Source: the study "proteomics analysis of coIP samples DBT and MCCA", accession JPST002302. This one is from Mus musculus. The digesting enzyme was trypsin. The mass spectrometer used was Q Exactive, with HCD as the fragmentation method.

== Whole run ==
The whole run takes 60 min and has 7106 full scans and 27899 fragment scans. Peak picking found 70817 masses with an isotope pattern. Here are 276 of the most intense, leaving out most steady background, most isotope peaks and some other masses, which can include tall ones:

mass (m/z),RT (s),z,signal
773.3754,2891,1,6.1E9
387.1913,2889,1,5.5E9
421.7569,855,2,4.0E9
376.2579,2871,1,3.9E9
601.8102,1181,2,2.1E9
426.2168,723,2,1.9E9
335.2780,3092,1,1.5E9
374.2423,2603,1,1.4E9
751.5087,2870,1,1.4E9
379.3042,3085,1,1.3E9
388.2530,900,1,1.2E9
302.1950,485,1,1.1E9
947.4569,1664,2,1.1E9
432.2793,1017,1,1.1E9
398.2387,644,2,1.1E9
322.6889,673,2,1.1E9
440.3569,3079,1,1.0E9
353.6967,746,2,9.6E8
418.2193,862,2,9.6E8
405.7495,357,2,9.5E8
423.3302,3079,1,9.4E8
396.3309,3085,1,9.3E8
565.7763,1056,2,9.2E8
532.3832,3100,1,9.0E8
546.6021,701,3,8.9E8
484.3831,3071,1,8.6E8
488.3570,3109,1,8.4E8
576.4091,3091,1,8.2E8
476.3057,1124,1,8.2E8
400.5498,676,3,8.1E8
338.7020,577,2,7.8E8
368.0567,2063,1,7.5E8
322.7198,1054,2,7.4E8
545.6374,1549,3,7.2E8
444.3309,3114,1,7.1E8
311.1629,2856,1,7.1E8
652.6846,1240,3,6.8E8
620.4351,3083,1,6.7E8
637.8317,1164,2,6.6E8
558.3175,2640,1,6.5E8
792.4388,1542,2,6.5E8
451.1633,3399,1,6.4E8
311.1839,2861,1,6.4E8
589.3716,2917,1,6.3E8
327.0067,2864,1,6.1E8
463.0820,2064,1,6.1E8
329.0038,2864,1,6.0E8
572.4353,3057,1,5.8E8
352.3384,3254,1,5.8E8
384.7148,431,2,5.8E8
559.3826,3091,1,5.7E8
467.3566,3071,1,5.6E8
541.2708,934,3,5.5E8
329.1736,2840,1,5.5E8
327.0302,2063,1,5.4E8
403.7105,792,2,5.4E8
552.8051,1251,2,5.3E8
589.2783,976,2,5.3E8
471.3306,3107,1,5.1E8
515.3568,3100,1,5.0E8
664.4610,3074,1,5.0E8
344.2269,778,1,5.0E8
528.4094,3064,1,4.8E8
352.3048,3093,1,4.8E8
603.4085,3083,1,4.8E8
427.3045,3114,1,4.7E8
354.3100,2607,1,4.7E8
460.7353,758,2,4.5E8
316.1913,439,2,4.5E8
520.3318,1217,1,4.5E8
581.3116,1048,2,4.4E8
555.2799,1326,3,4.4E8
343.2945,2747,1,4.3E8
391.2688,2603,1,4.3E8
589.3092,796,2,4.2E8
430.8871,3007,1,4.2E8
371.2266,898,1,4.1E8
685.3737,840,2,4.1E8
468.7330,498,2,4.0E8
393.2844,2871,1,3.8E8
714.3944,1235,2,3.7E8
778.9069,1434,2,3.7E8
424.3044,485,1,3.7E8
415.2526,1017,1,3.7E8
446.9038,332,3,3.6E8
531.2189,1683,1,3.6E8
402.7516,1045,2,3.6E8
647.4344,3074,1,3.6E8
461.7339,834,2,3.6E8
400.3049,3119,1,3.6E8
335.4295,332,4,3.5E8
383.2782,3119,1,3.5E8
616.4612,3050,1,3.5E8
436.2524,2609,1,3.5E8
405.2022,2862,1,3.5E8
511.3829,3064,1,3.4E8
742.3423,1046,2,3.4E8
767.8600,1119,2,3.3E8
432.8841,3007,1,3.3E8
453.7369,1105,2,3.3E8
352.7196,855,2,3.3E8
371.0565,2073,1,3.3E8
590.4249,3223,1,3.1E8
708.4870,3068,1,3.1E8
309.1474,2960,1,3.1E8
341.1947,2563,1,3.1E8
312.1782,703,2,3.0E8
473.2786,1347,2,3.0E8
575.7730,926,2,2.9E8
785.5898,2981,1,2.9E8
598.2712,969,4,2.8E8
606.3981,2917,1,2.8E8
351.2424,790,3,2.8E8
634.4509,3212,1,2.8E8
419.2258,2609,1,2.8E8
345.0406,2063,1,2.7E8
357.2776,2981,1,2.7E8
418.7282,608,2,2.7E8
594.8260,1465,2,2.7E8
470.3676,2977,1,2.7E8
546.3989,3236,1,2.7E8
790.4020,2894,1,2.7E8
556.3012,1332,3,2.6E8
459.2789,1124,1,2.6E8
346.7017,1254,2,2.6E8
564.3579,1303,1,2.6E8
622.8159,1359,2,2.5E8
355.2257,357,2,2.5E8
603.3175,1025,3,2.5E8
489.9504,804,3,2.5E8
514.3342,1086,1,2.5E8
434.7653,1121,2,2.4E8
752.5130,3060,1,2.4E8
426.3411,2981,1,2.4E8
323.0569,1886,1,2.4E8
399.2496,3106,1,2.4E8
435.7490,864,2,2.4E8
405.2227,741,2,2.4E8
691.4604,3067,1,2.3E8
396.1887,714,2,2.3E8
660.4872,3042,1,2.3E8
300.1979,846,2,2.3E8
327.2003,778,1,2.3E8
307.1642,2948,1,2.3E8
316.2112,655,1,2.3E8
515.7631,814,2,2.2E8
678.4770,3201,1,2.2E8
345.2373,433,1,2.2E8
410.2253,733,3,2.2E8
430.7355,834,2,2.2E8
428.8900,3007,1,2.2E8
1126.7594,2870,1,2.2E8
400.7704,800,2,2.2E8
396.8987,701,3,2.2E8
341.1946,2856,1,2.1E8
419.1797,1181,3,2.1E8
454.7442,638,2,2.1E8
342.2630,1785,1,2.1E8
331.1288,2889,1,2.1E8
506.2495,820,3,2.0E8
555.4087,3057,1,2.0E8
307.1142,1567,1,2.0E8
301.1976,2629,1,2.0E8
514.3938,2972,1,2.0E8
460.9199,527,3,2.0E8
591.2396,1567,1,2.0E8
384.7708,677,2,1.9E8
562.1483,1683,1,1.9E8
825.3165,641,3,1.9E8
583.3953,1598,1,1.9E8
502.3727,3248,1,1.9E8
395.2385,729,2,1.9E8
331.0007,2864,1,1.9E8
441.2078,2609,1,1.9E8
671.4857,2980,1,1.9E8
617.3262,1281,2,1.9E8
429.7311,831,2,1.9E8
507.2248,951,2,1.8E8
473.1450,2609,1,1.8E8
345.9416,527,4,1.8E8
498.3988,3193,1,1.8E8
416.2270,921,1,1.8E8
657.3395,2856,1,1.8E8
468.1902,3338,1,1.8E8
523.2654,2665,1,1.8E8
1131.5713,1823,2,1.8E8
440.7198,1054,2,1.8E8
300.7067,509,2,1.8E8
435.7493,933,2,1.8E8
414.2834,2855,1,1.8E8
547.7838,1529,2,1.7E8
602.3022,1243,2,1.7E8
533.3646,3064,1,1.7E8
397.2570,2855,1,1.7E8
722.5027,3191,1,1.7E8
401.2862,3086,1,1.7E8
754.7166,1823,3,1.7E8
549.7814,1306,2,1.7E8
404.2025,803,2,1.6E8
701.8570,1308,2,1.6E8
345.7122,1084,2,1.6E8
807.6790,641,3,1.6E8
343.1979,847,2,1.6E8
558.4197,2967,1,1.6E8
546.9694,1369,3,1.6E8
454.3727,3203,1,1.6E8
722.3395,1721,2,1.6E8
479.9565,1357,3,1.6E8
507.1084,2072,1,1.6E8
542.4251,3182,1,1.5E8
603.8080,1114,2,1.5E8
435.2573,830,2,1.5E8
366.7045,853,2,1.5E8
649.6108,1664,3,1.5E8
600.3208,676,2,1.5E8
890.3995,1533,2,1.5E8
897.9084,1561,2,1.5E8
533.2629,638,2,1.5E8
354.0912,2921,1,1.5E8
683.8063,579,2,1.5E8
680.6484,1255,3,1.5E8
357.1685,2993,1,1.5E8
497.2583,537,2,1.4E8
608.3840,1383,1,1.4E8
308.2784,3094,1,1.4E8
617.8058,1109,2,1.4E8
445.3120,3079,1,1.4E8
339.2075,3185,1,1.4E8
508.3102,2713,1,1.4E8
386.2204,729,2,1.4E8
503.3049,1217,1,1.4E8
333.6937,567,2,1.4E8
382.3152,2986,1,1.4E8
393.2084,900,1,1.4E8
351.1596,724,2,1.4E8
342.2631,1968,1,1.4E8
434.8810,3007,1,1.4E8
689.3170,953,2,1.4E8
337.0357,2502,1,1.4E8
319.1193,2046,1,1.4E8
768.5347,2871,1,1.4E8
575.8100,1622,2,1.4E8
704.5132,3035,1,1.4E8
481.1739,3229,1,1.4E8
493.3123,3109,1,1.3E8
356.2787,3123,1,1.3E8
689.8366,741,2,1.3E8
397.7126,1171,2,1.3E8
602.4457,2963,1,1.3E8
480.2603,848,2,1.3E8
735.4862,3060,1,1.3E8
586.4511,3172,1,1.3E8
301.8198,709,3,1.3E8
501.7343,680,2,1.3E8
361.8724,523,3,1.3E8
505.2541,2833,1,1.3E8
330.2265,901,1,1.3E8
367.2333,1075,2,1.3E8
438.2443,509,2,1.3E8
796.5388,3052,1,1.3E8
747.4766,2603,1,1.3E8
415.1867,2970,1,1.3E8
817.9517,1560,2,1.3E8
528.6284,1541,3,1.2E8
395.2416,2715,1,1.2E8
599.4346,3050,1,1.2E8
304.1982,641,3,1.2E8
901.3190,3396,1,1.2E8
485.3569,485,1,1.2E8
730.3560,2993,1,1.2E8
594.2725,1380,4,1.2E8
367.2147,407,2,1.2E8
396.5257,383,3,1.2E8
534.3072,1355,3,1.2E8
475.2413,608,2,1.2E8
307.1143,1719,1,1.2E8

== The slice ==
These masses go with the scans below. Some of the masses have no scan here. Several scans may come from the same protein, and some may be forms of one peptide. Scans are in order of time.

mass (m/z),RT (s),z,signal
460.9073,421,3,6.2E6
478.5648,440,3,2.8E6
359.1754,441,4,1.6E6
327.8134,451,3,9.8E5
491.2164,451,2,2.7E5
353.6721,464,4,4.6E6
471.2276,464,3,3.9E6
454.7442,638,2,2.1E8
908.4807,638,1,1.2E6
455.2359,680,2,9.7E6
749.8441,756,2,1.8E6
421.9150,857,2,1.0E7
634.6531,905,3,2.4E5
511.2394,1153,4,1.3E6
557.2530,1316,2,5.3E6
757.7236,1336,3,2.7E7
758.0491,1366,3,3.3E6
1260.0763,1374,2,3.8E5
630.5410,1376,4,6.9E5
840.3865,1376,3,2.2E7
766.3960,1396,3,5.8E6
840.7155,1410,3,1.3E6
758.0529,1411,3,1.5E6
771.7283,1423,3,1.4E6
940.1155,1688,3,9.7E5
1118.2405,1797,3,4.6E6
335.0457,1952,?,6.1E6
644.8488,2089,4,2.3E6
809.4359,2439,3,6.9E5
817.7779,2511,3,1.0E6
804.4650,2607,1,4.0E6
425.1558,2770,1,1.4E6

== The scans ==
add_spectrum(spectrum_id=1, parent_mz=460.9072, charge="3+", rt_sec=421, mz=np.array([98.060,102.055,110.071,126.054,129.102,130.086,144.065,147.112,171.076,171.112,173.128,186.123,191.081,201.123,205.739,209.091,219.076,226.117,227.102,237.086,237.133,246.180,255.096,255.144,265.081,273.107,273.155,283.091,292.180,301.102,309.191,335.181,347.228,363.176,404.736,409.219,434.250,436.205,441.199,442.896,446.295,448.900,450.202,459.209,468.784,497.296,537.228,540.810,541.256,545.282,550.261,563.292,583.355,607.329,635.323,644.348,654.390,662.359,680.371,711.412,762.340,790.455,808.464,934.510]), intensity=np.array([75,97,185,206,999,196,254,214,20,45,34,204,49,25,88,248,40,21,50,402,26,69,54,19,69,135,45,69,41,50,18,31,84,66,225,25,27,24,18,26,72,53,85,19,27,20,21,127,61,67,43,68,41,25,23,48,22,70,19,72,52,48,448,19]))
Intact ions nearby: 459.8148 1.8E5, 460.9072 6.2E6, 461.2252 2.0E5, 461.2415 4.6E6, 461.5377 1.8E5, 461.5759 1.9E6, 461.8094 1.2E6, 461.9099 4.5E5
Top hit: (ac)-EESGKPGAHVTVK
Match confidence: 85%
Not ruled out: anything else (15%)
Annotated peaks: imm E = 102.055, imm H = 110.071, y1-H2O+ = 129.102, y1-NH3+ = 130.086, a1+ = 144.065, y1+ = 147.112, PGA internal = 226.117, y2+ = 246.180, SGK-H2O internal = 255.144, a2+ = 273.107, SGK internal = 273.155, b2-H2O+ = 283.091, y5++ = 292.180, b2+ = 301.102, y3+ = 347.228, PGAH internal = 363.176, y8++ = 404.736, AHVT internal = 409.219, y4+ = 446.295, b9-H2O++ = 459.209, y9++ = 468.784, y10++ = 497.296, y11++ = 540.810, PGAHVT internal = 563.292, y5+ = 583.355, y6+ = 654.390, y7+ = 711.412, y8-H2O+ = 790.455, y8+ = 808.464

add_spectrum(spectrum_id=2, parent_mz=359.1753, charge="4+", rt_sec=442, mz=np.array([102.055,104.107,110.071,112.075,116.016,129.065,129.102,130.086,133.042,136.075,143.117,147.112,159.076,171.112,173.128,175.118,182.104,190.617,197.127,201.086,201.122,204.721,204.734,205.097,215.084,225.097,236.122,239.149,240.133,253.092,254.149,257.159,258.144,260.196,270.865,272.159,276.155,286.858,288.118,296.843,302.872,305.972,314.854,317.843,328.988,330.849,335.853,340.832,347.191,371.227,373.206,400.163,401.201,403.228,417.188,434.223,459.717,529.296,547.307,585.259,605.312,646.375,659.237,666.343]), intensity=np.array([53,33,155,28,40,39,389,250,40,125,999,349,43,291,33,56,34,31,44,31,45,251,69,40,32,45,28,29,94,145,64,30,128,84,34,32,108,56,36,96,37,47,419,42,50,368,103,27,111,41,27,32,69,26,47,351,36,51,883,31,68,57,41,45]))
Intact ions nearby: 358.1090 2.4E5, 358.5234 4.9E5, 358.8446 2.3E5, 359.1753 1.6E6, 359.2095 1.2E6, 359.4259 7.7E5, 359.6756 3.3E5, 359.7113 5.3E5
Top hit: KQC(cam)VDHYNEIK
Match confidence: 99%
Annotated peaks: imm E = 102.055, imm H = 110.071, y1-H2O+ = 129.102, y1-NH3+ = 130.086, imm C(cam) = 133.042, imm Y = 136.075, y1+ = 147.112, b2-H2O+ = 239.149, b2-NH3+ = 240.133, b2+ = 257.159, y2+ = 260.196, y3-H2O+ = 371.227, b3-NH3+ = 400.163, b3+ = 417.188, y7++ = 459.717, y5+ = 666.343

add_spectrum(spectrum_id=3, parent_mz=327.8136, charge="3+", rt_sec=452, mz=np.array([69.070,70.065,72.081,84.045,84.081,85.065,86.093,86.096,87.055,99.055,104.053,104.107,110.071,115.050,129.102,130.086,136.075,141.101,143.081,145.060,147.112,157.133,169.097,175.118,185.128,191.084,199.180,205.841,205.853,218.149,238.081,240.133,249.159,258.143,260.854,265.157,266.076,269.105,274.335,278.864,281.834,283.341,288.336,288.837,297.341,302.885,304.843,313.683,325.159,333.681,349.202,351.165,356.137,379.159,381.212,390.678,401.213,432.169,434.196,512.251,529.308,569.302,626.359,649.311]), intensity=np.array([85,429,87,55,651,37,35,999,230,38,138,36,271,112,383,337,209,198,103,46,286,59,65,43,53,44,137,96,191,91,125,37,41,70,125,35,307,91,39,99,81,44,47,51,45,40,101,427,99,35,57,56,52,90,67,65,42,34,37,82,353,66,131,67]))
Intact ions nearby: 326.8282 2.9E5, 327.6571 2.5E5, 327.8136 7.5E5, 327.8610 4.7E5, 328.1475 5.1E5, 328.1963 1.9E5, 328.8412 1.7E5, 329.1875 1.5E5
Top hit: GGSMHMYAK
Match confidence: 99%
Annotated peaks: imm K-NH3 = 84.081, a2+ = 87.055, imm M = 104.053, imm H = 110.071, b2+ = 115.050, y1-H2O+ = 129.102, y1-NH3+ = 130.086, imm Y = 136.075, y1+ = 147.112, y2+ = 218.149, y5++ = 325.159, SMH internal = 356.137, y3+ = 381.212, y6++ = 390.678, HMY internal = 432.169, y7++ = 434.196, y4+ = 512.251, y5+ = 649.311

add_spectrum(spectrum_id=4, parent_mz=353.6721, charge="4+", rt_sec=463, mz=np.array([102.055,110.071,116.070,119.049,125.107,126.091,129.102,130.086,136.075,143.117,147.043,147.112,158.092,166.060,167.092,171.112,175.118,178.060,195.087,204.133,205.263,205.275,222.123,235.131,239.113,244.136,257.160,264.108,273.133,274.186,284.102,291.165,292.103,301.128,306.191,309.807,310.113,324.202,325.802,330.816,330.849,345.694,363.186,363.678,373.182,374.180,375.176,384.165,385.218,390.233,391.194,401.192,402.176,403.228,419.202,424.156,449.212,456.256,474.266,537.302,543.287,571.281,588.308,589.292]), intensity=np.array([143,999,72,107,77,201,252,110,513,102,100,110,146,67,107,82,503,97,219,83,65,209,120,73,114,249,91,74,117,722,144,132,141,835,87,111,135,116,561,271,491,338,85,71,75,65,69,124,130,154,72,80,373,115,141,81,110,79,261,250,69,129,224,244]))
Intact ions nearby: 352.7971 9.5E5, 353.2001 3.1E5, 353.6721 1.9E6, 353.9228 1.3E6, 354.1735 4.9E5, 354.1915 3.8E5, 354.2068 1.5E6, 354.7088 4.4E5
Top hit: YHTIN(deam)GHNAEVR
Match confidence: 85%
Not ruled out: YHTINGHN(deam)AEVR (15%)
Annotated peaks for the leading candidate: imm E = 102.055, imm H = 110.071, imm Y = 136.075, y1-NH3+ = 158.092, GH-CO internal = 167.092, y1+ = 175.118, GH internal = 195.087, HT internal = 239.113, y2-NH3+ = 257.160, a2+ = 273.133, y2+ = 274.186, b2+ = 301.128, N(deam)GH internal = 310.113, y6++ = 363.186, a3+ = 374.180, b3-H2O+ = 384.165, y3-H2O+ = 385.218, b3+ = 402.176, y3+ = 403.228, N(deam)GHN internal = 424.156, y8++ = 449.212, y4-H2O+ = 456.256, y4+ = 474.266, y5-NH3+ = 571.281, y5+ = 588.308

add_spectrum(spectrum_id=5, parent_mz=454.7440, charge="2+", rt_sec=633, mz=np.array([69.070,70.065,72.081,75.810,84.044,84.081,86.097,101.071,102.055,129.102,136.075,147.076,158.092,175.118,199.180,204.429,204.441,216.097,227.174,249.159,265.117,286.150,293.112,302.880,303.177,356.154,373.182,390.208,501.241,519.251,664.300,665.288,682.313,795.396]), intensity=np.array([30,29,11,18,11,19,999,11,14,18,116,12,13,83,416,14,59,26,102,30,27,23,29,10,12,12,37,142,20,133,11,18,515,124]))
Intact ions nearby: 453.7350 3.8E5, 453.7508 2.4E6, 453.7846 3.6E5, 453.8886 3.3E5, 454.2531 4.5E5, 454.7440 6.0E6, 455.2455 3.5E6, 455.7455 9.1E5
Top hit: ILYESQR
Match confidence: 99%
Annotated peaks: imm E-H2O = 84.044, imm L/I = 86.097, imm Q = 101.071, imm E = 102.055, imm Y = 136.075, y1-NH3+ = 158.092, y1+ = 175.118, a2+ = 199.180, SQ internal = 216.097, b2+ = 227.174, YE-CO internal = 265.117, y2-NH3+ = 286.150, YE internal = 293.112, y2+ = 303.177, y3-NH3+ = 373.182, y3+ = 390.208, y4-H2O+ = 501.241, y4+ = 519.251, y5-H2O+ = 664.300, y5-NH3+ = 665.288, y5+ = 682.313, y6+ = 795.396

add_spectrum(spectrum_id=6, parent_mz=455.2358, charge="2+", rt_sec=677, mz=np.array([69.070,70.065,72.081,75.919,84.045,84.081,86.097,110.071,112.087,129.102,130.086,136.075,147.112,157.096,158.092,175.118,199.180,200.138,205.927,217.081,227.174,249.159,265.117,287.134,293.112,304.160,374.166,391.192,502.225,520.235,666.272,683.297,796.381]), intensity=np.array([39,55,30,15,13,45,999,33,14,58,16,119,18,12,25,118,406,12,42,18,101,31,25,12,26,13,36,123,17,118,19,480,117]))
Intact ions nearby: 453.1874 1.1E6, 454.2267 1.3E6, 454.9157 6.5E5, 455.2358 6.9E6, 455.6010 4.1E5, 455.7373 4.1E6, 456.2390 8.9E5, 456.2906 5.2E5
Compared with scan 5, this peptide measures about 0.98 Da heavier. The peaks in common include scan 5's b2+ and y1+. Shifted by that mass: that scan's y2+ to 304.160, y3+ to 391.192, y4+ to 520.235, y5+ to 683.297, y6+ to 796.381.
Top hit: ILYESQ(deam)R
Match confidence: 99%
Annotated peaks: imm E-H2O = 84.045, imm L/I = 86.097, imm R-NH3 = 112.087, imm Y = 136.075, y1-NH3+ = 158.092, y1+ = 175.118, a2+ = 199.180, ES internal = 217.081, b2+ = 227.174, YE-CO internal = 265.117, y2-NH3+ = 287.134, YE internal = 293.112, y2+ = 304.160, y3-NH3+ = 374.166, y3+ = 391.192, y4-H2O+ = 502.225, y4+ = 520.235, y5-NH3+ = 666.272, y5+ = 683.297, y6+ = 796.381

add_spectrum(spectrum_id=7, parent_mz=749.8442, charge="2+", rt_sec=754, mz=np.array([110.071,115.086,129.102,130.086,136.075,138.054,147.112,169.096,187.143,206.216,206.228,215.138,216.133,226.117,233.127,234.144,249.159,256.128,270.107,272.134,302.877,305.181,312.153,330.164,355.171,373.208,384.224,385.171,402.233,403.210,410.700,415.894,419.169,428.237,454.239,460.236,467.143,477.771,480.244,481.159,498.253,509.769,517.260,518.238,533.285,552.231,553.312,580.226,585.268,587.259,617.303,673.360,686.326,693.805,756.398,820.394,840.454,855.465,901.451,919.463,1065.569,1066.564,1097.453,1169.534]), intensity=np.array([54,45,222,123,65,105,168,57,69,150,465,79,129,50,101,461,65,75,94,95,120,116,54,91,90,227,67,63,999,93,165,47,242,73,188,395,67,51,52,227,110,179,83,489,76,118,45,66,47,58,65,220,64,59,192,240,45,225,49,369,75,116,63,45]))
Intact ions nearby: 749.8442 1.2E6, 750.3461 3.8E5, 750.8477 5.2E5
Top hit: LTDC(triox)VVM(ox)RDPASK
Match confidence: 90%
Annotated peaks: y1-H2O+ = 129.102, y1-NH3+ = 130.086, y1+ = 147.112, PA internal = 169.096, a2+ = 187.143, b2+ = 215.138, y2-H2O+ = 216.133, y2+ = 234.144, PAS internal = 256.128, RD internal = 272.134, y3+ = 305.181, b3-H2O+ = 312.153, b3+ = 330.164, y4-H2O+ = 384.224, y4+ = 402.233, VM(ox)R internal = 403.210, y7++ = 410.700, M(ox)RD internal = 419.169, y8-CH4SO++ = 428.237, y8++ = 460.236, TDC(triox)V internal = 467.143, y9-CH4SO++ = 477.771, b4+ = 481.159, y9++ = 509.769, y5+ = 517.260, VM(ox)RD internal = 518.238, a5+ = 552.231, b5+ = 580.226, y10++ = 585.268, y6+ = 673.360, y7-CH4SO+ = 756.398, y7+ = 820.394, y8-CH4SO+ = 855.465, y8-H2O+ = 901.451, y8+ = 919.463, b9+ = 1097.453, y10+ = 1169.534

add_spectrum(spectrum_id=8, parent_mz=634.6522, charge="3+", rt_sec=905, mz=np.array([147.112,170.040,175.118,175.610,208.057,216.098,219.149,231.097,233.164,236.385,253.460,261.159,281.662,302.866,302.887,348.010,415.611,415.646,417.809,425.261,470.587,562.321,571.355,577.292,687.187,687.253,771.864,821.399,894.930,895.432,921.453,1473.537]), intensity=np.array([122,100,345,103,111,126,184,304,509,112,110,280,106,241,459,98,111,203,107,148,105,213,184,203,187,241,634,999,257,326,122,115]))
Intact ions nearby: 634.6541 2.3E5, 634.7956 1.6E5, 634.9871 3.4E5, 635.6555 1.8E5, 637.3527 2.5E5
Top hit: IFVGGIKEDTEEHHLR + a sodium ion in place of a proton (+21.982 Da) (site open)
Match confidence: 20%
Not ruled out: LFVGGIKEDTEEHHLR, carrying a sodium ion in place of a proton (+21.982 Da) at an undetermined site (20%); anything else (60%)
Annotated peaks for the leading candidate: y1+ = 175.118, TE internal = 231.097, a2+ = 233.164, b2+ = 261.159, y4++ = 281.662, y3+ = 425.261, y4+ = 562.321, y13++ = 771.864, y14++ = 821.399, y15++ = 894.930, y15++ iso1 = 895.432, y7+ = 921.453

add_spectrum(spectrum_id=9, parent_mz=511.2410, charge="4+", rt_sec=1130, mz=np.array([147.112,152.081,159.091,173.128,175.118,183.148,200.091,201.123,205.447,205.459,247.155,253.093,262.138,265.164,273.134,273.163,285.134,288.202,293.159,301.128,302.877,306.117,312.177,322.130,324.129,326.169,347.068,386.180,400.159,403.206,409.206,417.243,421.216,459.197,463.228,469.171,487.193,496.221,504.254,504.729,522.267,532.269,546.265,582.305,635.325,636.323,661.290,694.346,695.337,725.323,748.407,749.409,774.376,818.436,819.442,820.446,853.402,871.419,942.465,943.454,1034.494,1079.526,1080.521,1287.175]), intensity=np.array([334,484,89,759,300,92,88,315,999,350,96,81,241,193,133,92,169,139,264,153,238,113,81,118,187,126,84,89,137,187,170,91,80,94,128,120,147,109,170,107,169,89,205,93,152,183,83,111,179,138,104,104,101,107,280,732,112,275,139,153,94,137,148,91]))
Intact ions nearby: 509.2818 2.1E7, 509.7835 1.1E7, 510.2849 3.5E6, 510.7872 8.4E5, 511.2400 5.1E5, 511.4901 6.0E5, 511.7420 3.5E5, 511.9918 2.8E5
Top hit: (ac)-HLQTYGEHYPLDHFDK
Match confidence: 85%
Not ruled out: anything else (15%)
Annotated peaks: y1+ = 147.112, a1+ = 152.081, y2+ = 262.138, a2+ = 265.164, b2+ = 293.159, GEH-H2O internal = 306.117, GEH internal = 324.129, PLD internal = 326.169, DHF internal = 400.159, b3-H2O+ = 403.206, y3+ = 409.206, b3+ = 421.216, PLDH internal = 463.228, YGEH internal = 487.193, b8-NH3++ = 496.221, b4-H2O+ = 504.254, b8++ = 504.729, b4+ = 522.267, y4+ = 546.265, y5+ = 661.290, b6-NH3+ = 725.323, y6+ = 774.376, y7+ = 871.419, y8+ = 1034.494

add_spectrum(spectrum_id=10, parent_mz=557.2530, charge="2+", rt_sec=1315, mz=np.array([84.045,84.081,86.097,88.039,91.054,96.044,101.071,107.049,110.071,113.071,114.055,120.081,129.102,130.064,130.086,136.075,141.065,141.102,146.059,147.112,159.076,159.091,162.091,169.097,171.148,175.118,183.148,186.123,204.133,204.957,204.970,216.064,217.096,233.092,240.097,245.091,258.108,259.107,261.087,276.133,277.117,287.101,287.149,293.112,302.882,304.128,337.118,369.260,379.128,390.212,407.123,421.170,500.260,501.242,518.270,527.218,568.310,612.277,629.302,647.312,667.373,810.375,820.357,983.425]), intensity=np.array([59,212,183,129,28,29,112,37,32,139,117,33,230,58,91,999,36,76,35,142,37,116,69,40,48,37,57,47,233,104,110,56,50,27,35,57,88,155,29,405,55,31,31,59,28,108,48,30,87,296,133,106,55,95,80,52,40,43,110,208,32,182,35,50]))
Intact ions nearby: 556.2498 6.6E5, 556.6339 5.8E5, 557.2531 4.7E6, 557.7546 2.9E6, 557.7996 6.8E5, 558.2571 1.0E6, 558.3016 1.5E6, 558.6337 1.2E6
Top hit: (+26)-NYYEQWGK
Match confidence: 85%
Not ruled out: anything else (15%)
Annotated peaks: imm E-H2O = 84.045, imm K-NH3 = 84.081, imm Q = 101.071, a1+ = 113.071, y1-H2O+ = 129.102, y1-NH3+ = 130.086, imm Y = 136.075, b1+ = 141.065, y1+ = 147.112, imm W = 159.091, y2-H2O+ = 186.123, y2+ = 204.133, EQ-H2O internal = 240.097, EQ internal = 258.108, a2+ = 276.133, b2-NH3+ = 287.101, YE internal = 293.112, b2+ = 304.128, y3+ = 390.212, YEQ internal = 421.170, y4-H2O+ = 500.260, y4-NH3+ = 501.242, y4+ = 518.270, y5-H2O+ = 629.302, y5+ = 647.312, y6+ = 810.375

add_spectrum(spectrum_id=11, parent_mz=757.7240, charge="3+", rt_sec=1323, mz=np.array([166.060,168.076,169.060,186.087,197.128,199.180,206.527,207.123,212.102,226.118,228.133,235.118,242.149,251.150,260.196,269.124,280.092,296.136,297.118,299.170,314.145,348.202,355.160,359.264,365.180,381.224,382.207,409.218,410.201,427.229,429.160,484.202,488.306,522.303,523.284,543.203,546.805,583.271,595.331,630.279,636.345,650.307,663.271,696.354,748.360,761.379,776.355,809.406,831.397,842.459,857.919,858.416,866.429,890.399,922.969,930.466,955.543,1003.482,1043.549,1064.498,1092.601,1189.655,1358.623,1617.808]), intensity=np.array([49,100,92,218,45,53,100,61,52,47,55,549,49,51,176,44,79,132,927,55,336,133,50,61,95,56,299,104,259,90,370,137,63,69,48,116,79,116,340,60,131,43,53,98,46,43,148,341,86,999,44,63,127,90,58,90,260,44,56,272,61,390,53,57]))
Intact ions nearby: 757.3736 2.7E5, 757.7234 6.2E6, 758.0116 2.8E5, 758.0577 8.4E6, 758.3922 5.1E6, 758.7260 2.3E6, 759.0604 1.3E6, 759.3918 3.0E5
Top hit: QGQIINPSEDPHLPQEEVLK
Match confidence: 99%
Annotated peaks: b2-H2O+ = 168.076, b2-NH3+ = 169.060, b2+ = 186.087, PH-CO internal = 207.123, NP internal = 212.102, PQ internal = 226.118, IN internal = 228.133, PH internal = 235.118, QI internal = 242.149, HL internal = 251.150, y2+ = 260.196, b3-H2O+ = 296.136, b3-NH3+ = 297.118, GQI internal = 299.170, b3+ = 314.145, PHL internal = 348.202, PQE internal = 355.160, y3+ = 359.264, b4-H2O+ = 409.218, b4-NH3+ = 410.201, b4+ = 427.229, PSED internal = 429.160, PQEE internal = 484.202, y4+ = 488.306, b5-H2O+ = 522.303, b5-NH3+ = 523.284, y9++ = 546.805, PQEEV internal = 583.271, y10++ = 595.331, b6-H2O+ = 636.345, PSEDPH internal = 663.271, PQEEVL internal = 696.354, y14++ = 809.406, y7+ = 842.459, y15-NH3++ = 857.919, y15-NH3++ iso1 = 858.416, y15++ = 866.429, y16++ = 922.969, y8+ = 955.543, y18++ = 1043.549, b10-H2O+ = 1064.498, y9+ = 1092.601, y10+ = 1189.655, y14+ = 1617.808

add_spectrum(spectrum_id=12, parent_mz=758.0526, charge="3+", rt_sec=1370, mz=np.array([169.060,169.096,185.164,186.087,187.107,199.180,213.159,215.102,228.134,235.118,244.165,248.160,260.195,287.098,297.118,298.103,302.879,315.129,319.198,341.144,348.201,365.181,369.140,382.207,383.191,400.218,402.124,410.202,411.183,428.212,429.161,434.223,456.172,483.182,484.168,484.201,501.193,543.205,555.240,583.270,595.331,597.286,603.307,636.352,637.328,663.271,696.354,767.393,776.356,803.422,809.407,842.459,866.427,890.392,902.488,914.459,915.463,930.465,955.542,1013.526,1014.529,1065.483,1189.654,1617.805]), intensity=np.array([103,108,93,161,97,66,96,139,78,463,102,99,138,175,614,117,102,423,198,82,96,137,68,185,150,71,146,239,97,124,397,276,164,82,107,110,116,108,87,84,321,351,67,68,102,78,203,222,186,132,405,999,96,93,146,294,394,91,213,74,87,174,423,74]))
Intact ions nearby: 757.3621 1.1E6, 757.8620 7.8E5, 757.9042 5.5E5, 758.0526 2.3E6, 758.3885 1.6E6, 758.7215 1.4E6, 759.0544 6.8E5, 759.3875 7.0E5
Against scan 11, the neutral mass is about 0.99 Da heavier. Recurring here: scan 11's y2+, y7+, y8+, y10+, y10++, y14+, y14++ and y15++. Shifted by that mass: that scan's b3+ to 315.129, b4+ to 428.212.
Top hit: QGQ(deam)IINPSEDPHLPQEEVLK
Match confidence: 50%
Not ruled out: Q(deam)GQIINPSEDPHLPQEEVLK (40%)
Annotated peaks for the leading candidate: b2-NH3+ = 169.060, VL-CO internal = 185.164, b2+ = 186.087, VL internal = 213.159, IN internal = 228.134, PH internal = 235.118, y2+ = 260.195, b3-H2O+ = 297.118, b3-NH3+ = 298.103, b3+ = 315.129, PHL internal = 348.201, a4+ = 400.218, b4-H2O+ = 410.202, b4-NH3+ = 411.183, b4+ = 428.212, PSED internal = 429.161, PQEE internal = 484.201, PQEEV internal = 583.270, y10++ = 595.331, b6-H2O+ = 637.328, PSEDPH internal = 663.271, y18+++ = 696.354, y14++ = 809.407, y7+ = 842.459, y15++ = 866.427, y16-NH3++ = 914.459, y8+ = 955.542, b10-H2O+ = 1065.483, y10+ = 1189.654, y14+ = 1617.805

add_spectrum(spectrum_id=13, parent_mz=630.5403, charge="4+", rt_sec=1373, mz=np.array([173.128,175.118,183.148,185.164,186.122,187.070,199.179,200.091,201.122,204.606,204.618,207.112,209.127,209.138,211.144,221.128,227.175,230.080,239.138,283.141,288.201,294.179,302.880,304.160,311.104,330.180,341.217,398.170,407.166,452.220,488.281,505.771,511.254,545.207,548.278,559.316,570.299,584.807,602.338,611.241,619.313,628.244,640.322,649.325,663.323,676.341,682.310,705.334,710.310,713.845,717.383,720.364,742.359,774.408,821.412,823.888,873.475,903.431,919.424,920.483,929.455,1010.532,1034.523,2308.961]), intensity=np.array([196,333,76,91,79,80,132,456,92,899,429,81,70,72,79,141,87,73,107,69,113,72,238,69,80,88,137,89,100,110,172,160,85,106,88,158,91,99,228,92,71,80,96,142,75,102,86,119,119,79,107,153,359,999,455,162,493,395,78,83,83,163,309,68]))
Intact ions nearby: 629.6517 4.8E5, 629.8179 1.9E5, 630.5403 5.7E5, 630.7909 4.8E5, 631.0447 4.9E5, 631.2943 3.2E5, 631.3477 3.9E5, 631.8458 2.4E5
Top hit: ISFYM(ox)TNYGEEGTHVGSAAALER
Match confidence: 99%
Annotated peaks: a2+ = 173.128, y1+ = 175.118, b2+ = 201.122, y3++ = 209.127, y2+ = 304.160, b3-H2O+ = 330.180, SFY internal = 398.170, y4+ = 488.281, y10++ = 505.771, b4+ = 511.254, SFYM(ox) internal = 545.207, y5+ = 559.316, y12++ = 584.807, y13-H2O++ = 640.322, y13++ = 649.325, y14-NH3++ = 705.334, y14++ = 713.845, y7+ = 717.383, y15++ = 742.359, y8+ = 774.408, y16++ = 823.888, y9+ = 873.475, y10+ = 1010.532

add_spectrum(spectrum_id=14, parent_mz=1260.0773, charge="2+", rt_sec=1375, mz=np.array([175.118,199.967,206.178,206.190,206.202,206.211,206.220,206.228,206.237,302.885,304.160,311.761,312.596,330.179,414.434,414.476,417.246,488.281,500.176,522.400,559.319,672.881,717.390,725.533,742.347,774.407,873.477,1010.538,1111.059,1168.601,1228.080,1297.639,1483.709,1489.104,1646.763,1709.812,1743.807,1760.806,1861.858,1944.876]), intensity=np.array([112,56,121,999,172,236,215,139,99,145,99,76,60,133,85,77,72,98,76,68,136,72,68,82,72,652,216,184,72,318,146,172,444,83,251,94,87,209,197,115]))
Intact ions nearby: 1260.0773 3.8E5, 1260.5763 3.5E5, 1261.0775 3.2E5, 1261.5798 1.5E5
Same neutral mass as scan 13, at another charge and at about the same time. The peaks in common include that scan's y2+, y4+, y5+, y7+, y8+, y9+, y10+ and y15++.
Top hit: ISFYM(ox)TNYGEEGTHVGSAAALER
Match confidence: 99%
Annotated peaks: y1+ = 175.118, y2+ = 304.160, b3-H2O+ = 330.179, y3+ = 417.246, y4+ = 488.281, y5+ = 559.319, y7+ = 717.390, y15++ = 742.347, y8+ = 774.407, y9+ = 873.477, y10+ = 1010.538, y12+ = 1168.601, prec-CH4SO++ = 1228.080, y13+ = 1297.639, y15+ = 1483.709, y16+ = 1646.763, y17-NH3+ = 1743.807, y17+ = 1760.806, y18+ = 1861.858

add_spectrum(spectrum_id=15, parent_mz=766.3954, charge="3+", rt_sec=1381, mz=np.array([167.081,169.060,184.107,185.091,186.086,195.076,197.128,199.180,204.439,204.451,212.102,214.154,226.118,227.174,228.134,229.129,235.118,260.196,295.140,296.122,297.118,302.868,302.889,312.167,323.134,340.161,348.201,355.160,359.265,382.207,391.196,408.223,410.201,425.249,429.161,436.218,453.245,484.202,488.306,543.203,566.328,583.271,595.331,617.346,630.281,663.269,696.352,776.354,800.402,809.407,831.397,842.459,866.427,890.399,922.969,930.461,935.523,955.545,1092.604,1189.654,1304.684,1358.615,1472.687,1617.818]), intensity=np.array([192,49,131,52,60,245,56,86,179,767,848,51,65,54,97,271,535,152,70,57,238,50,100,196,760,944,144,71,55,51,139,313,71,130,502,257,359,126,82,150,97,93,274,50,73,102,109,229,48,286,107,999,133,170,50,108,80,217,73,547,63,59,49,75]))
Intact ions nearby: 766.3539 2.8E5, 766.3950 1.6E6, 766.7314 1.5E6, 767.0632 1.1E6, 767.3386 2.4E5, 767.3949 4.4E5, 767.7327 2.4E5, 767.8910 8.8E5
Relative to scan 11, the neutral mass is about 26.01 Da heavier. Recurring here: that scan's y8+, y9+, y10+, y10++, y14+, y14++, y15++ and y16++. Shifted by that mass: that scan's b2+ to 212.102, b3+ to 340.161, b4+ to 453.245.
Top hit: (+26)-QGQIINPSEDPHLPQEEVLK
Match confidence: 90%
Annotated peaks: PS-H2O internal = 167.081, a2+ = 184.107, PS internal = 185.091, GQ internal = 186.086, b2-NH3+ = 195.076, II-CO internal = 199.180, b2+ = 212.102, PQ internal = 226.118, II internal = 227.174, IN internal = 228.134, PH internal = 235.118, y2+ = 260.196, a3+ = 312.167, b3-NH3+ = 323.134, b3+ = 340.161, PHL internal = 348.201, PQE internal = 355.160, y3+ = 359.265, a4+ = 425.249, PSED internal = 429.161, b4-NH3+ = 436.218, b4+ = 453.245, PQEE internal = 484.202, y4+ = 488.306, b5+ = 566.328, PQEEV internal = 583.271, y10++ = 595.331, y5+ = 617.346, PSEDPH internal = 663.269, PQEEVL internal = 696.352, y14-H2O++ = 800.402, y14++ = 809.407, y7+ = 842.459, y15++ = 866.427, y16++ = 922.969, y8+ = 955.545, y9+ = 1092.604, y10+ = 1189.654, y11+ = 1304.684, y14+ = 1617.818

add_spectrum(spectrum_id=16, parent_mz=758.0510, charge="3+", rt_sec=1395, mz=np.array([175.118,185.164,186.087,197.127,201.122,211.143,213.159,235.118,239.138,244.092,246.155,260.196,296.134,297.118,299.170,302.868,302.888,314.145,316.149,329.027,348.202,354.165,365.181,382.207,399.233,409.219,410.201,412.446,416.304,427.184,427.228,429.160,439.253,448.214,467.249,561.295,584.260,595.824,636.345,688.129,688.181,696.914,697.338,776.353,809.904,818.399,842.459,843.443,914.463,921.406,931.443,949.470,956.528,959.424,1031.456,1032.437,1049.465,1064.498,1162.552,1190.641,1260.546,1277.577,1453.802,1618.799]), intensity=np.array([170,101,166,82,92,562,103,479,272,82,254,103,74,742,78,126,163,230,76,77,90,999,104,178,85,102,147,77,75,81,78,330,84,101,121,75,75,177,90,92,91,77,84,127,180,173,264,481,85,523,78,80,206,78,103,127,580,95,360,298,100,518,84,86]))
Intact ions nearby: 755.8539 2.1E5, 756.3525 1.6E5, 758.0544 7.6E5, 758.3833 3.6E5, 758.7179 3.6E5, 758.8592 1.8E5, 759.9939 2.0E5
Relative to scan 11, this peptide measures about 0.98 Da heavier. The peaks in common include scan 11's b2+, b3+, b4+ and y2+. Shifted by that mass, divided by the ion's charge: scan 11's y7+ to 843.443, y8+ to 956.528, y10+ to 1190.641, y10++ to 595.824, y14+ to 1618.799.
Top hit: QGQIINPSEDPHLPQ(deam)EEVLK
Match confidence: 80%
Not ruled out: anything else (20%)
Annotated peaks: b2+ = 186.087, y2+ = 260.196, b3-H2O+ = 296.134, b3-NH3+ = 297.118, GQI internal = 299.170, b3+ = 314.145, PHL internal = 348.202, y6-NH3++ = 365.181, a4+ = 399.233, b4-H2O+ = 409.219, b4-NH3+ = 410.201, b4+ = 427.228, PSED internal = 429.160, y10++ = 595.824, b6-H2O+ = 636.345, PQ(deam)EEVL internal = 697.338, y14++ = 809.904, y7+ = 843.443, y16-H2O++ = 914.463, b9-H2O+ = 949.470, y8+ = 956.528, b10-H2O+ = 1064.498, y10+ = 1190.641, y14+ = 1618.799

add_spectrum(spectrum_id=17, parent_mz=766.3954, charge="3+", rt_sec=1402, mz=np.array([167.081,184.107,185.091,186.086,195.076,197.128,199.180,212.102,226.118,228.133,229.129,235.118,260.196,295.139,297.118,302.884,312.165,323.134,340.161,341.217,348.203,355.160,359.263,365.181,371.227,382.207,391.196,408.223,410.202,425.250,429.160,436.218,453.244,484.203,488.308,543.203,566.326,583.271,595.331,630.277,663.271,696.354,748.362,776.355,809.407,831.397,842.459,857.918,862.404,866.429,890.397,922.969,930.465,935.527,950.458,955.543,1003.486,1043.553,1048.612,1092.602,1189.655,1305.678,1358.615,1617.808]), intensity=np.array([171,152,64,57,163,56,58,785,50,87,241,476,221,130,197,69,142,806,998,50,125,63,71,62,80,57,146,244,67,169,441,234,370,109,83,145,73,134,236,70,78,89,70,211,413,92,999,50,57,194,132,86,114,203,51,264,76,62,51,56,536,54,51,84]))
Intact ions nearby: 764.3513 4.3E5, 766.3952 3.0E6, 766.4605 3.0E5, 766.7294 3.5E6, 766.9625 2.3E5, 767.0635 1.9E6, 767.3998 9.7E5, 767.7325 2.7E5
Same precursor as scan 15 and at about the same time. Shared peaks include that scan's y8+, y9+, y10+, y10++, y14+, y14++, y15++ and y16++.
Top hit: (+26)-QGQIINPSEDPHLPQEEVLK
Match confidence: 85%
Not ruled out: anything else (15%)
Annotated peaks: PS-H2O internal = 167.081, a2+ = 184.107, PS internal = 185.091, GQ internal = 186.086, b2-NH3+ = 195.076, b2+ = 212.102, PQ internal = 226.118, IN internal = 228.133, PH internal = 235.118, y2+ = 260.196, a3+ = 312.165, b3-NH3+ = 323.134, b3+ = 340.161, IIN internal = 341.217, PHL internal = 348.203, PQE internal = 355.160, y3+ = 359.263, a4+ = 425.250, PSED internal = 429.160, b4-NH3+ = 436.218, b4+ = 453.244, PQEE internal = 484.203, y4+ = 488.308, b5+ = 566.326, PQEEV internal = 583.271, y10++ = 595.331, PSEDPH internal = 663.271, PQEEVL internal = 696.354, y14++ = 809.407, y7+ = 842.459, y15-NH3++ = 857.918, y15++ = 866.429, y16++ = 922.969, y8+ = 955.543, y9+ = 1092.602, y10+ = 1189.655, y14+ = 1617.808

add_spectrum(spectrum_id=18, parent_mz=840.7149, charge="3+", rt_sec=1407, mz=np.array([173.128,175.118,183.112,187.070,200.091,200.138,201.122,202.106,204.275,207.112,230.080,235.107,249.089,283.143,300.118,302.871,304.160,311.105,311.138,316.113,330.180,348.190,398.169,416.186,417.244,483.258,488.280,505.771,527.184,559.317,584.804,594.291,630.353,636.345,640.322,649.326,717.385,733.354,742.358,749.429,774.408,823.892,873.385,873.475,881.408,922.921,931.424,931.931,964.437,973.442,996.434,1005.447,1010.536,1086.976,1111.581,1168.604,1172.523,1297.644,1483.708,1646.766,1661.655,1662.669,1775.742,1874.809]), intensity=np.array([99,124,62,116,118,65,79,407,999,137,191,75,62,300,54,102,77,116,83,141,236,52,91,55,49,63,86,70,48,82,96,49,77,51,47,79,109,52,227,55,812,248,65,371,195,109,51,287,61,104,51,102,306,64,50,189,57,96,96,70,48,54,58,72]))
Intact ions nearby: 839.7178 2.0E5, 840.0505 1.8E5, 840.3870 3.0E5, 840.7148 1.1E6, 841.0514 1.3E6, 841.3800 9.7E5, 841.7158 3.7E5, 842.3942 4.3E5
Relative to scan 14, the neutral mass is about 0.98 Da heavier. Recurring here: scan 14's y8+, y9+, y10+, y12+, y13+, y15+, y15++ and y16+.
Top hit: ISFYM(ox)TN(deam)YGEEGTHVGSAAALER
Match confidence: 99%
Annotated peaks: a2+ = 173.128, y1+ = 175.118, b2-H2O+ = 183.112, GE internal = 187.070, b2+ = 201.122, SF-CO internal = 207.112, SF internal = 235.107, M(ox)T internal = 249.089, FY-CO internal = 283.143, y2+ = 304.160, YM(ox) internal = 311.105, FY internal = 311.138, GEE internal = 316.113, b3-H2O+ = 330.180, b3+ = 348.190, SFY internal = 398.169, y3+ = 417.244, y4+ = 488.280, y10++ = 505.771, y5+ = 559.317, y12++ = 584.804, b5-CH4SO+ = 594.291, y6+ = 630.353, y13-H2O++ = 640.322, y13++ = 649.326, y7+ = 717.385, y15-H2O++ = 733.354, y15++ = 742.358, y8+ = 774.408, y16++ = 823.892, y9+ = 873.475, y17++ = 881.408, y18-H2O++ = 922.921, y18++ = 931.931, y19-CH4SO++ = 973.442, y19-H2O++ = 996.434, y19++ = 1005.447, y10+ = 1010.536, y20++ = 1086.976, y11+ = 1111.581, y12+ = 1168.604, y13+ = 1297.644, y15+ = 1483.708, y16+ = 1646.766

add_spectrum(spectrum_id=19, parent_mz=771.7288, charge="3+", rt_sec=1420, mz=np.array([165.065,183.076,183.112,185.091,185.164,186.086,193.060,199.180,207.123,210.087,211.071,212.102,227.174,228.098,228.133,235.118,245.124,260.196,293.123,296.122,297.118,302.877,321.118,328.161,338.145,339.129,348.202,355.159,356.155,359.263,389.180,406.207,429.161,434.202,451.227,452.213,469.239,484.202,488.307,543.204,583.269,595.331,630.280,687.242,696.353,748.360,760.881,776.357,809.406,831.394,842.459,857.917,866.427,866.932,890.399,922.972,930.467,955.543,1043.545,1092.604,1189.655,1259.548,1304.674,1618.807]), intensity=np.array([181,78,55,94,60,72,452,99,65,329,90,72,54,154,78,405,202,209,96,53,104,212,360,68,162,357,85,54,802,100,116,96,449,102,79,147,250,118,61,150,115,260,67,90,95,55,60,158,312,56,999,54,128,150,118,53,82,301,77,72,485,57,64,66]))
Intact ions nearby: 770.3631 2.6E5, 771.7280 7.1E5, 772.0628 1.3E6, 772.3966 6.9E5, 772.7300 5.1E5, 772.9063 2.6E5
Compared with scan 11, this peptide measures about 42.01 Da heavier. The peaks in common include scan 11's y8+, y9+, y10+, y10++, y14++, y15++, y16++ and y18++. Shifted by that mass: scan 11's b2+ to 228.098, b3+ to 356.155, b4+ to 469.239.
Top hit: (ac)-QGQIINPSEDPHLPQEEVLK
Match confidence: 60%
Not ruled out: anything else (40%)
Annotated peaks: PS internal = 185.091, GQ internal = 186.086, II-CO internal = 199.180, PH-CO internal = 207.123, b2-H2O+ = 210.087, b2-NH3+ = 211.071, NP internal = 212.102, II internal = 227.174, b2+ = 228.098, IN internal = 228.133, PH internal = 235.118, y2+ = 260.196, a3+ = 328.161, b3-H2O+ = 338.145, b3-NH3+ = 339.129, PHL internal = 348.202, PQE internal = 355.159, b3+ = 356.155, y3+ = 359.263, PSED internal = 429.161, b4-H2O+ = 451.227, b4-NH3+ = 452.213, b4+ = 469.239, PQEE internal = 484.202, y4+ = 488.307, PQEEV internal = 583.269, y10++ = 595.331, PQEEVL internal = 696.353, y13++ = 760.881, y14++ = 809.406, y7+ = 842.459, y15-NH3++ = 857.917, y15++ = 866.427, y15++ iso1 = 866.932, y16++ = 922.972, y8+ = 955.543, y18++ = 1043.545, y9+ = 1092.604, y10+ = 1189.655, y11+ = 1304.674

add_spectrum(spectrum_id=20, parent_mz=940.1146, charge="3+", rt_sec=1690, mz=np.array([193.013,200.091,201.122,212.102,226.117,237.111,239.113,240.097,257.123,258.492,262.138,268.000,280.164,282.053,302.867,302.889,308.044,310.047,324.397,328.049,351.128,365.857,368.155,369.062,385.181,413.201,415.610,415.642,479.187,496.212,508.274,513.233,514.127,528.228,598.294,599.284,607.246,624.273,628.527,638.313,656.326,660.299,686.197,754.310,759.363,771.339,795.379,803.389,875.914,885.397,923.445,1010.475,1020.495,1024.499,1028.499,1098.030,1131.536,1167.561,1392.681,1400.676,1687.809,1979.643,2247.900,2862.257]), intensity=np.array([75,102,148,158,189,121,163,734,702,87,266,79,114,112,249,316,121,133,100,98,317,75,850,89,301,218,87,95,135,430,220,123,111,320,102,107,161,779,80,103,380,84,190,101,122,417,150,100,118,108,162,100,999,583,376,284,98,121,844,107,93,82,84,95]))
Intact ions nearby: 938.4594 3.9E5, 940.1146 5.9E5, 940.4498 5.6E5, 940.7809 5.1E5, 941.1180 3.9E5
Top hit: (pyro)-QQQQQFPSLDDKPQFPGASAEFVDK
Match confidence: 99%
Annotated peaks: SL internal = 201.122, a2+ = 212.102, PQ internal = 226.117, b2+ = 240.097, QQ internal = 257.123, y2+ = 262.138, b3-NH3+ = 351.128, b3+ = 368.155, QQQ internal = 385.181, PSLD internal = 413.201, b4-NH3+ = 479.187, b4+ = 496.212, y4+ = 508.274, PSLDD internal = 528.228, PQFPGA internal = 598.294, b5-NH3+ = 607.246, b5+ = 624.273, PSLDDK internal = 656.326, b6-NH3+ = 754.310, b6+ = 771.339, y7+ = 795.379, y16++ = 875.914, y9+ = 923.445, y10+ = 1020.495, y19++ = 1024.499, y20++ = 1098.030, y11+ = 1167.561, y13+ = 1392.681

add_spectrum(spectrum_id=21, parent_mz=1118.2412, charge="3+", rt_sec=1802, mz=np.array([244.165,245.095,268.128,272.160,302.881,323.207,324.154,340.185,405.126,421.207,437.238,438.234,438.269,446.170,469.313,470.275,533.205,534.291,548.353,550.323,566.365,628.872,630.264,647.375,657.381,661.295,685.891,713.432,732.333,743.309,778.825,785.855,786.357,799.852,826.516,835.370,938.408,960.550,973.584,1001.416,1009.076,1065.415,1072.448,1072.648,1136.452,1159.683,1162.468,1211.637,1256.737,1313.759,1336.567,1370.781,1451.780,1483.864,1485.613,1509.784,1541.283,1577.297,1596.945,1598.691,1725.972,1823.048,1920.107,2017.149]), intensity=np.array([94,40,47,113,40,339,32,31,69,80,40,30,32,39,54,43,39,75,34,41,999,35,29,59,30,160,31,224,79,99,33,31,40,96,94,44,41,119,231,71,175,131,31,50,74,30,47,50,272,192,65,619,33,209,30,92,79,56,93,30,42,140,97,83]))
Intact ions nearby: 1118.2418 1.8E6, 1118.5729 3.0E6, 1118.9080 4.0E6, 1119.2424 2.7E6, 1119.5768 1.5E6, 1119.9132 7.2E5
Top hit: VESKYGPPC(cam)PSC(cam)PAPELLGGPSVFLFPPKPK
Match confidence: 75%
Not ruled out: anything else (25%)
Annotated peaks: y2+ = 244.165, PPK internal = 323.207, b6-NH3++ = 324.154, PEL internal = 340.185, b8-NH3++ = 421.207, y4+ = 469.313, FPPK internal = 470.275, y5+ = 566.365, y11++ = 628.872, y12++ = 657.381, y13++ = 685.891, y6+ = 713.432, y7+ = 826.516, y8+ = 973.584, y9+ = 1072.648, y10+ = 1159.683, y11+ = 1256.737, y12+ = 1313.759, y13+ = 1370.781, y14+ = 1483.864, y15+ = 1596.945, y17+ = 1823.048

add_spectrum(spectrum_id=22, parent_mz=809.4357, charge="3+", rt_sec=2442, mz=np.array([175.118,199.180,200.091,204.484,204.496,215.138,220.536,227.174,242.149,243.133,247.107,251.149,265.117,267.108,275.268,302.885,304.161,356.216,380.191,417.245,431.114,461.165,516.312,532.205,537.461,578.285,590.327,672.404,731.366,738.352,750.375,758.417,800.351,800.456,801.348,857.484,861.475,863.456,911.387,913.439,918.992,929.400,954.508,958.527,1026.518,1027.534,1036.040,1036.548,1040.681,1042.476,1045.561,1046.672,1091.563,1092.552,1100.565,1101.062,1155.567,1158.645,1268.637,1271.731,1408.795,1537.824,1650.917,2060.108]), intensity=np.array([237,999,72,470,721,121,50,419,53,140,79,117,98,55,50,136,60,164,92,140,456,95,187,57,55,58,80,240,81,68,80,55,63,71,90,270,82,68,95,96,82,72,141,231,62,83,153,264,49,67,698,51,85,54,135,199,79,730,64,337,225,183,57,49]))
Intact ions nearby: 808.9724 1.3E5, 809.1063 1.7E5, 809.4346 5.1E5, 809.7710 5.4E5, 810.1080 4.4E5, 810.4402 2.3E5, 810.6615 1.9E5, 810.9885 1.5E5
Top hit: LLQ(deam)YADALEHLLSTGQGVVLER
Match confidence: 99%
Annotated peaks: y1+ = 175.118, a2+ = 199.180, LQ(deam)-CO internal = 215.138, b2+ = 227.174, LQ(deam) internal = 243.133, HL internal = 251.149, EH internal = 267.108, y2+ = 304.161, b3+ = 356.216, LEH internal = 380.191, y3+ = 417.245, y4+ = 516.312, b10++ = 578.285, y6+ = 672.404, y7+ = 800.456, y8+ = 857.484, y16++ = 861.475, y17++ = 918.992, y18++ = 954.508, y9+ = 958.527, y19++ = 1036.040, y19++ iso1 = 1036.548, y10+ = 1045.561, y20-H2O++ = 1091.563, y20++ = 1100.565, y20++ iso1 = 1101.062, b10+ = 1155.567, y11+ = 1158.645, b11+ = 1268.637, y12+ = 1271.731, y13+ = 1408.795, y14+ = 1537.824, y15+ = 1650.917

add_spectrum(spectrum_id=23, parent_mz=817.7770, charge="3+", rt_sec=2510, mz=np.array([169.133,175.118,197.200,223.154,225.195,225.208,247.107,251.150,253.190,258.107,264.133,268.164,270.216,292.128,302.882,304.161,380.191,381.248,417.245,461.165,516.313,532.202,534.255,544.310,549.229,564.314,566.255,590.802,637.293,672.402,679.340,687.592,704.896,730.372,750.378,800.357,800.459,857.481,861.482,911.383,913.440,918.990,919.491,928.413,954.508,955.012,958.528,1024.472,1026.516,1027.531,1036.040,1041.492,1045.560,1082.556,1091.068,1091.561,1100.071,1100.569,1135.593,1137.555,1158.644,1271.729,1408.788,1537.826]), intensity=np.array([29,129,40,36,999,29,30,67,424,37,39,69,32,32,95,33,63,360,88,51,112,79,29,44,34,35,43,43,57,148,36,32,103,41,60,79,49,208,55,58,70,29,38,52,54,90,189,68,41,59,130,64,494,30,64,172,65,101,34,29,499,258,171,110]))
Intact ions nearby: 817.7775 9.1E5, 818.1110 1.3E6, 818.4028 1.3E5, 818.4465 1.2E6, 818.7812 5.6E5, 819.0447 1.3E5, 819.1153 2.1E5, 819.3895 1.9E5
Compared with scan 22, this peptide measures about 25.02 Da heavier. The peaks in common include that scan's y10+, y11+, y12+, y13+, y14+, y16++, y18++ and y19++. Shifted by that mass, divided by the ion's charge: scan 22's b3+ to 381.248, b10++ to 590.802.
Top hit: (+26)-LLQYADALEHLLSTGQGVVLER
Match confidence: 85%
Not ruled out: anything else (15%)
Annotated peaks: y1+ = 175.118, HL-CO internal = 223.154, a2+ = 225.195, HL internal = 251.150, b2+ = 253.190, ADA internal = 258.107, QY-CO internal = 264.133, QY internal = 292.128, y2+ = 304.161, LEH internal = 380.191, b3+ = 381.248, y3+ = 417.245, y4+ = 516.313, b4+ = 544.310, b10++ = 590.802, y6+ = 672.402, y13++ = 704.896, b6+ = 730.372, y7+ = 800.459, y8+ = 857.481, y16++ = 861.482, y18++ = 954.508, y18++ iso1 = 955.012, y9+ = 958.528, b9-NH3+ = 1026.516, y19-NH3++ = 1027.531, y19++ = 1036.040, y10+ = 1045.560, y20-H2O++ = 1091.068, y20-NH3++ = 1091.561, y20++ = 1100.071, y20++ iso1 = 1100.569, y11+ = 1158.644, y12+ = 1271.729, y13+ = 1408.788, y14+ = 1537.826

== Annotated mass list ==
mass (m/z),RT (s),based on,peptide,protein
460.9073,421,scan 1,(ac)-EESGKPGAHVTVK,Hnrnpa2b1
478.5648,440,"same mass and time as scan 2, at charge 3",KQC(cam)VDHYNEIK,Ndufa10
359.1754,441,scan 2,KQC(cam)VDHYNEIK,Ndufa10
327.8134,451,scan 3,GGSMHMYAK,Pdha1
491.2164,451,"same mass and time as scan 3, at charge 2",GGSMHMYAK,Pdha1
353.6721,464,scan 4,YHTIN(deam)GHNAEVR (site uncertain),Hnrnpa2b1
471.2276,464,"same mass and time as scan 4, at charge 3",YHTIN(deam)GHNAEVR (site uncertain),Hnrnpa2b1
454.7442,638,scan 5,ILYESQR,Bckdha
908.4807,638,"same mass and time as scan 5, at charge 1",ILYESQR,Bckdha
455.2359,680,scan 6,ILYESQ(deam)R,Bckdha
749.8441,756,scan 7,LTDC(triox)VVM(ox)RDPASK,Hnrnpa2b1
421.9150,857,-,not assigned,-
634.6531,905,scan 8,"IFVGGIKEDTEEHHLR and a sodium ion in place of a proton (+21.982 Da), position not fixed by the fragments (only a guess)","Hnrnpa2b1 (or a close relative), if the peptide is right"
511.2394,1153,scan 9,(ac)-HLQTYGEHYPLDHFDK,a variant or close relative of Bckdha
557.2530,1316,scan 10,(+26)-NYYEQWGK,Hnrnpa2b1
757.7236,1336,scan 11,QGQIINPSEDPHLPQEEVLK,Bckdha
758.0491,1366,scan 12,QGQ(deam)IINPSEDPHLPQEEVLK (site uncertain),Bckdha
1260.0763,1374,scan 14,ISFYM(ox)TNYGEEGTHVGSAAALER,Bckdha
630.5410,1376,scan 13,ISFYM(ox)TNYGEEGTHVGSAAALER,Bckdha
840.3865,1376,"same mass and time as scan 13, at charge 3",ISFYM(ox)TNYGEEGTHVGSAAALER,Bckdha
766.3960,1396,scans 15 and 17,(+26)-QGQIINPSEDPHLPQEEVLK,Bckdha
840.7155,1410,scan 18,ISFYM(ox)TN(deam)YGEEGTHVGSAAALER,Bckdha
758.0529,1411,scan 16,QGQIINPSEDPHLPQ(deam)EEVLK (uncertain),"Bckdha, if the peptide is right"
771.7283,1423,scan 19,(ac)-QGQIINPSEDPHLPQEEVLK (uncertain),"Bckdha, if the peptide is right"
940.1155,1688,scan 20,(pyro)-QQQQQFPSLDDKPQFPGASAEFVDK,Bckdha
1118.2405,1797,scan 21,VESKYGPPC(cam)PSC(cam)PAPELLGGPSVFLFPPKPK (uncertain),-
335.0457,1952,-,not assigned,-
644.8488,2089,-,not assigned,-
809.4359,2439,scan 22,LLQ(deam)YADALEHLLSTGQGVVLER,Ndufa10
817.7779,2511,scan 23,(+26)-LLQYADALEHLLSTGQGVVLER,Ndufa10
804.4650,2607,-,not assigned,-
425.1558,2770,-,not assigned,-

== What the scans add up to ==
- Scans 1, 4, 7 and 10: 4 peptides of Heterogeneous nuclear ribonucleoproteins A2/B1 (Hnrnpa2b1, O88569). These scans cover residues 39-59, 100-112 and 174-185 of its 353 residues. Scan 8 may belong here too.
- Scans 2, 22 and 23: 2 peptides of NADH dehydrogenase [ubiquinone] 1 alpha subcomplex subunit 10, mitochondrial (Ndufa10, Q99LC3). These scans cover residues 140-161 and 181-191 of its 355 residues.
- Scans 5, 6, 9, 11, 12, 13, 14, 15, 17, 18 and 20: 5 peptides of 2-oxoisovalerate dehydrogenase subunit alpha, mitochondrial (Bckdha, P50136) or of its close relatives. Scans 16 and 19 may belong here too.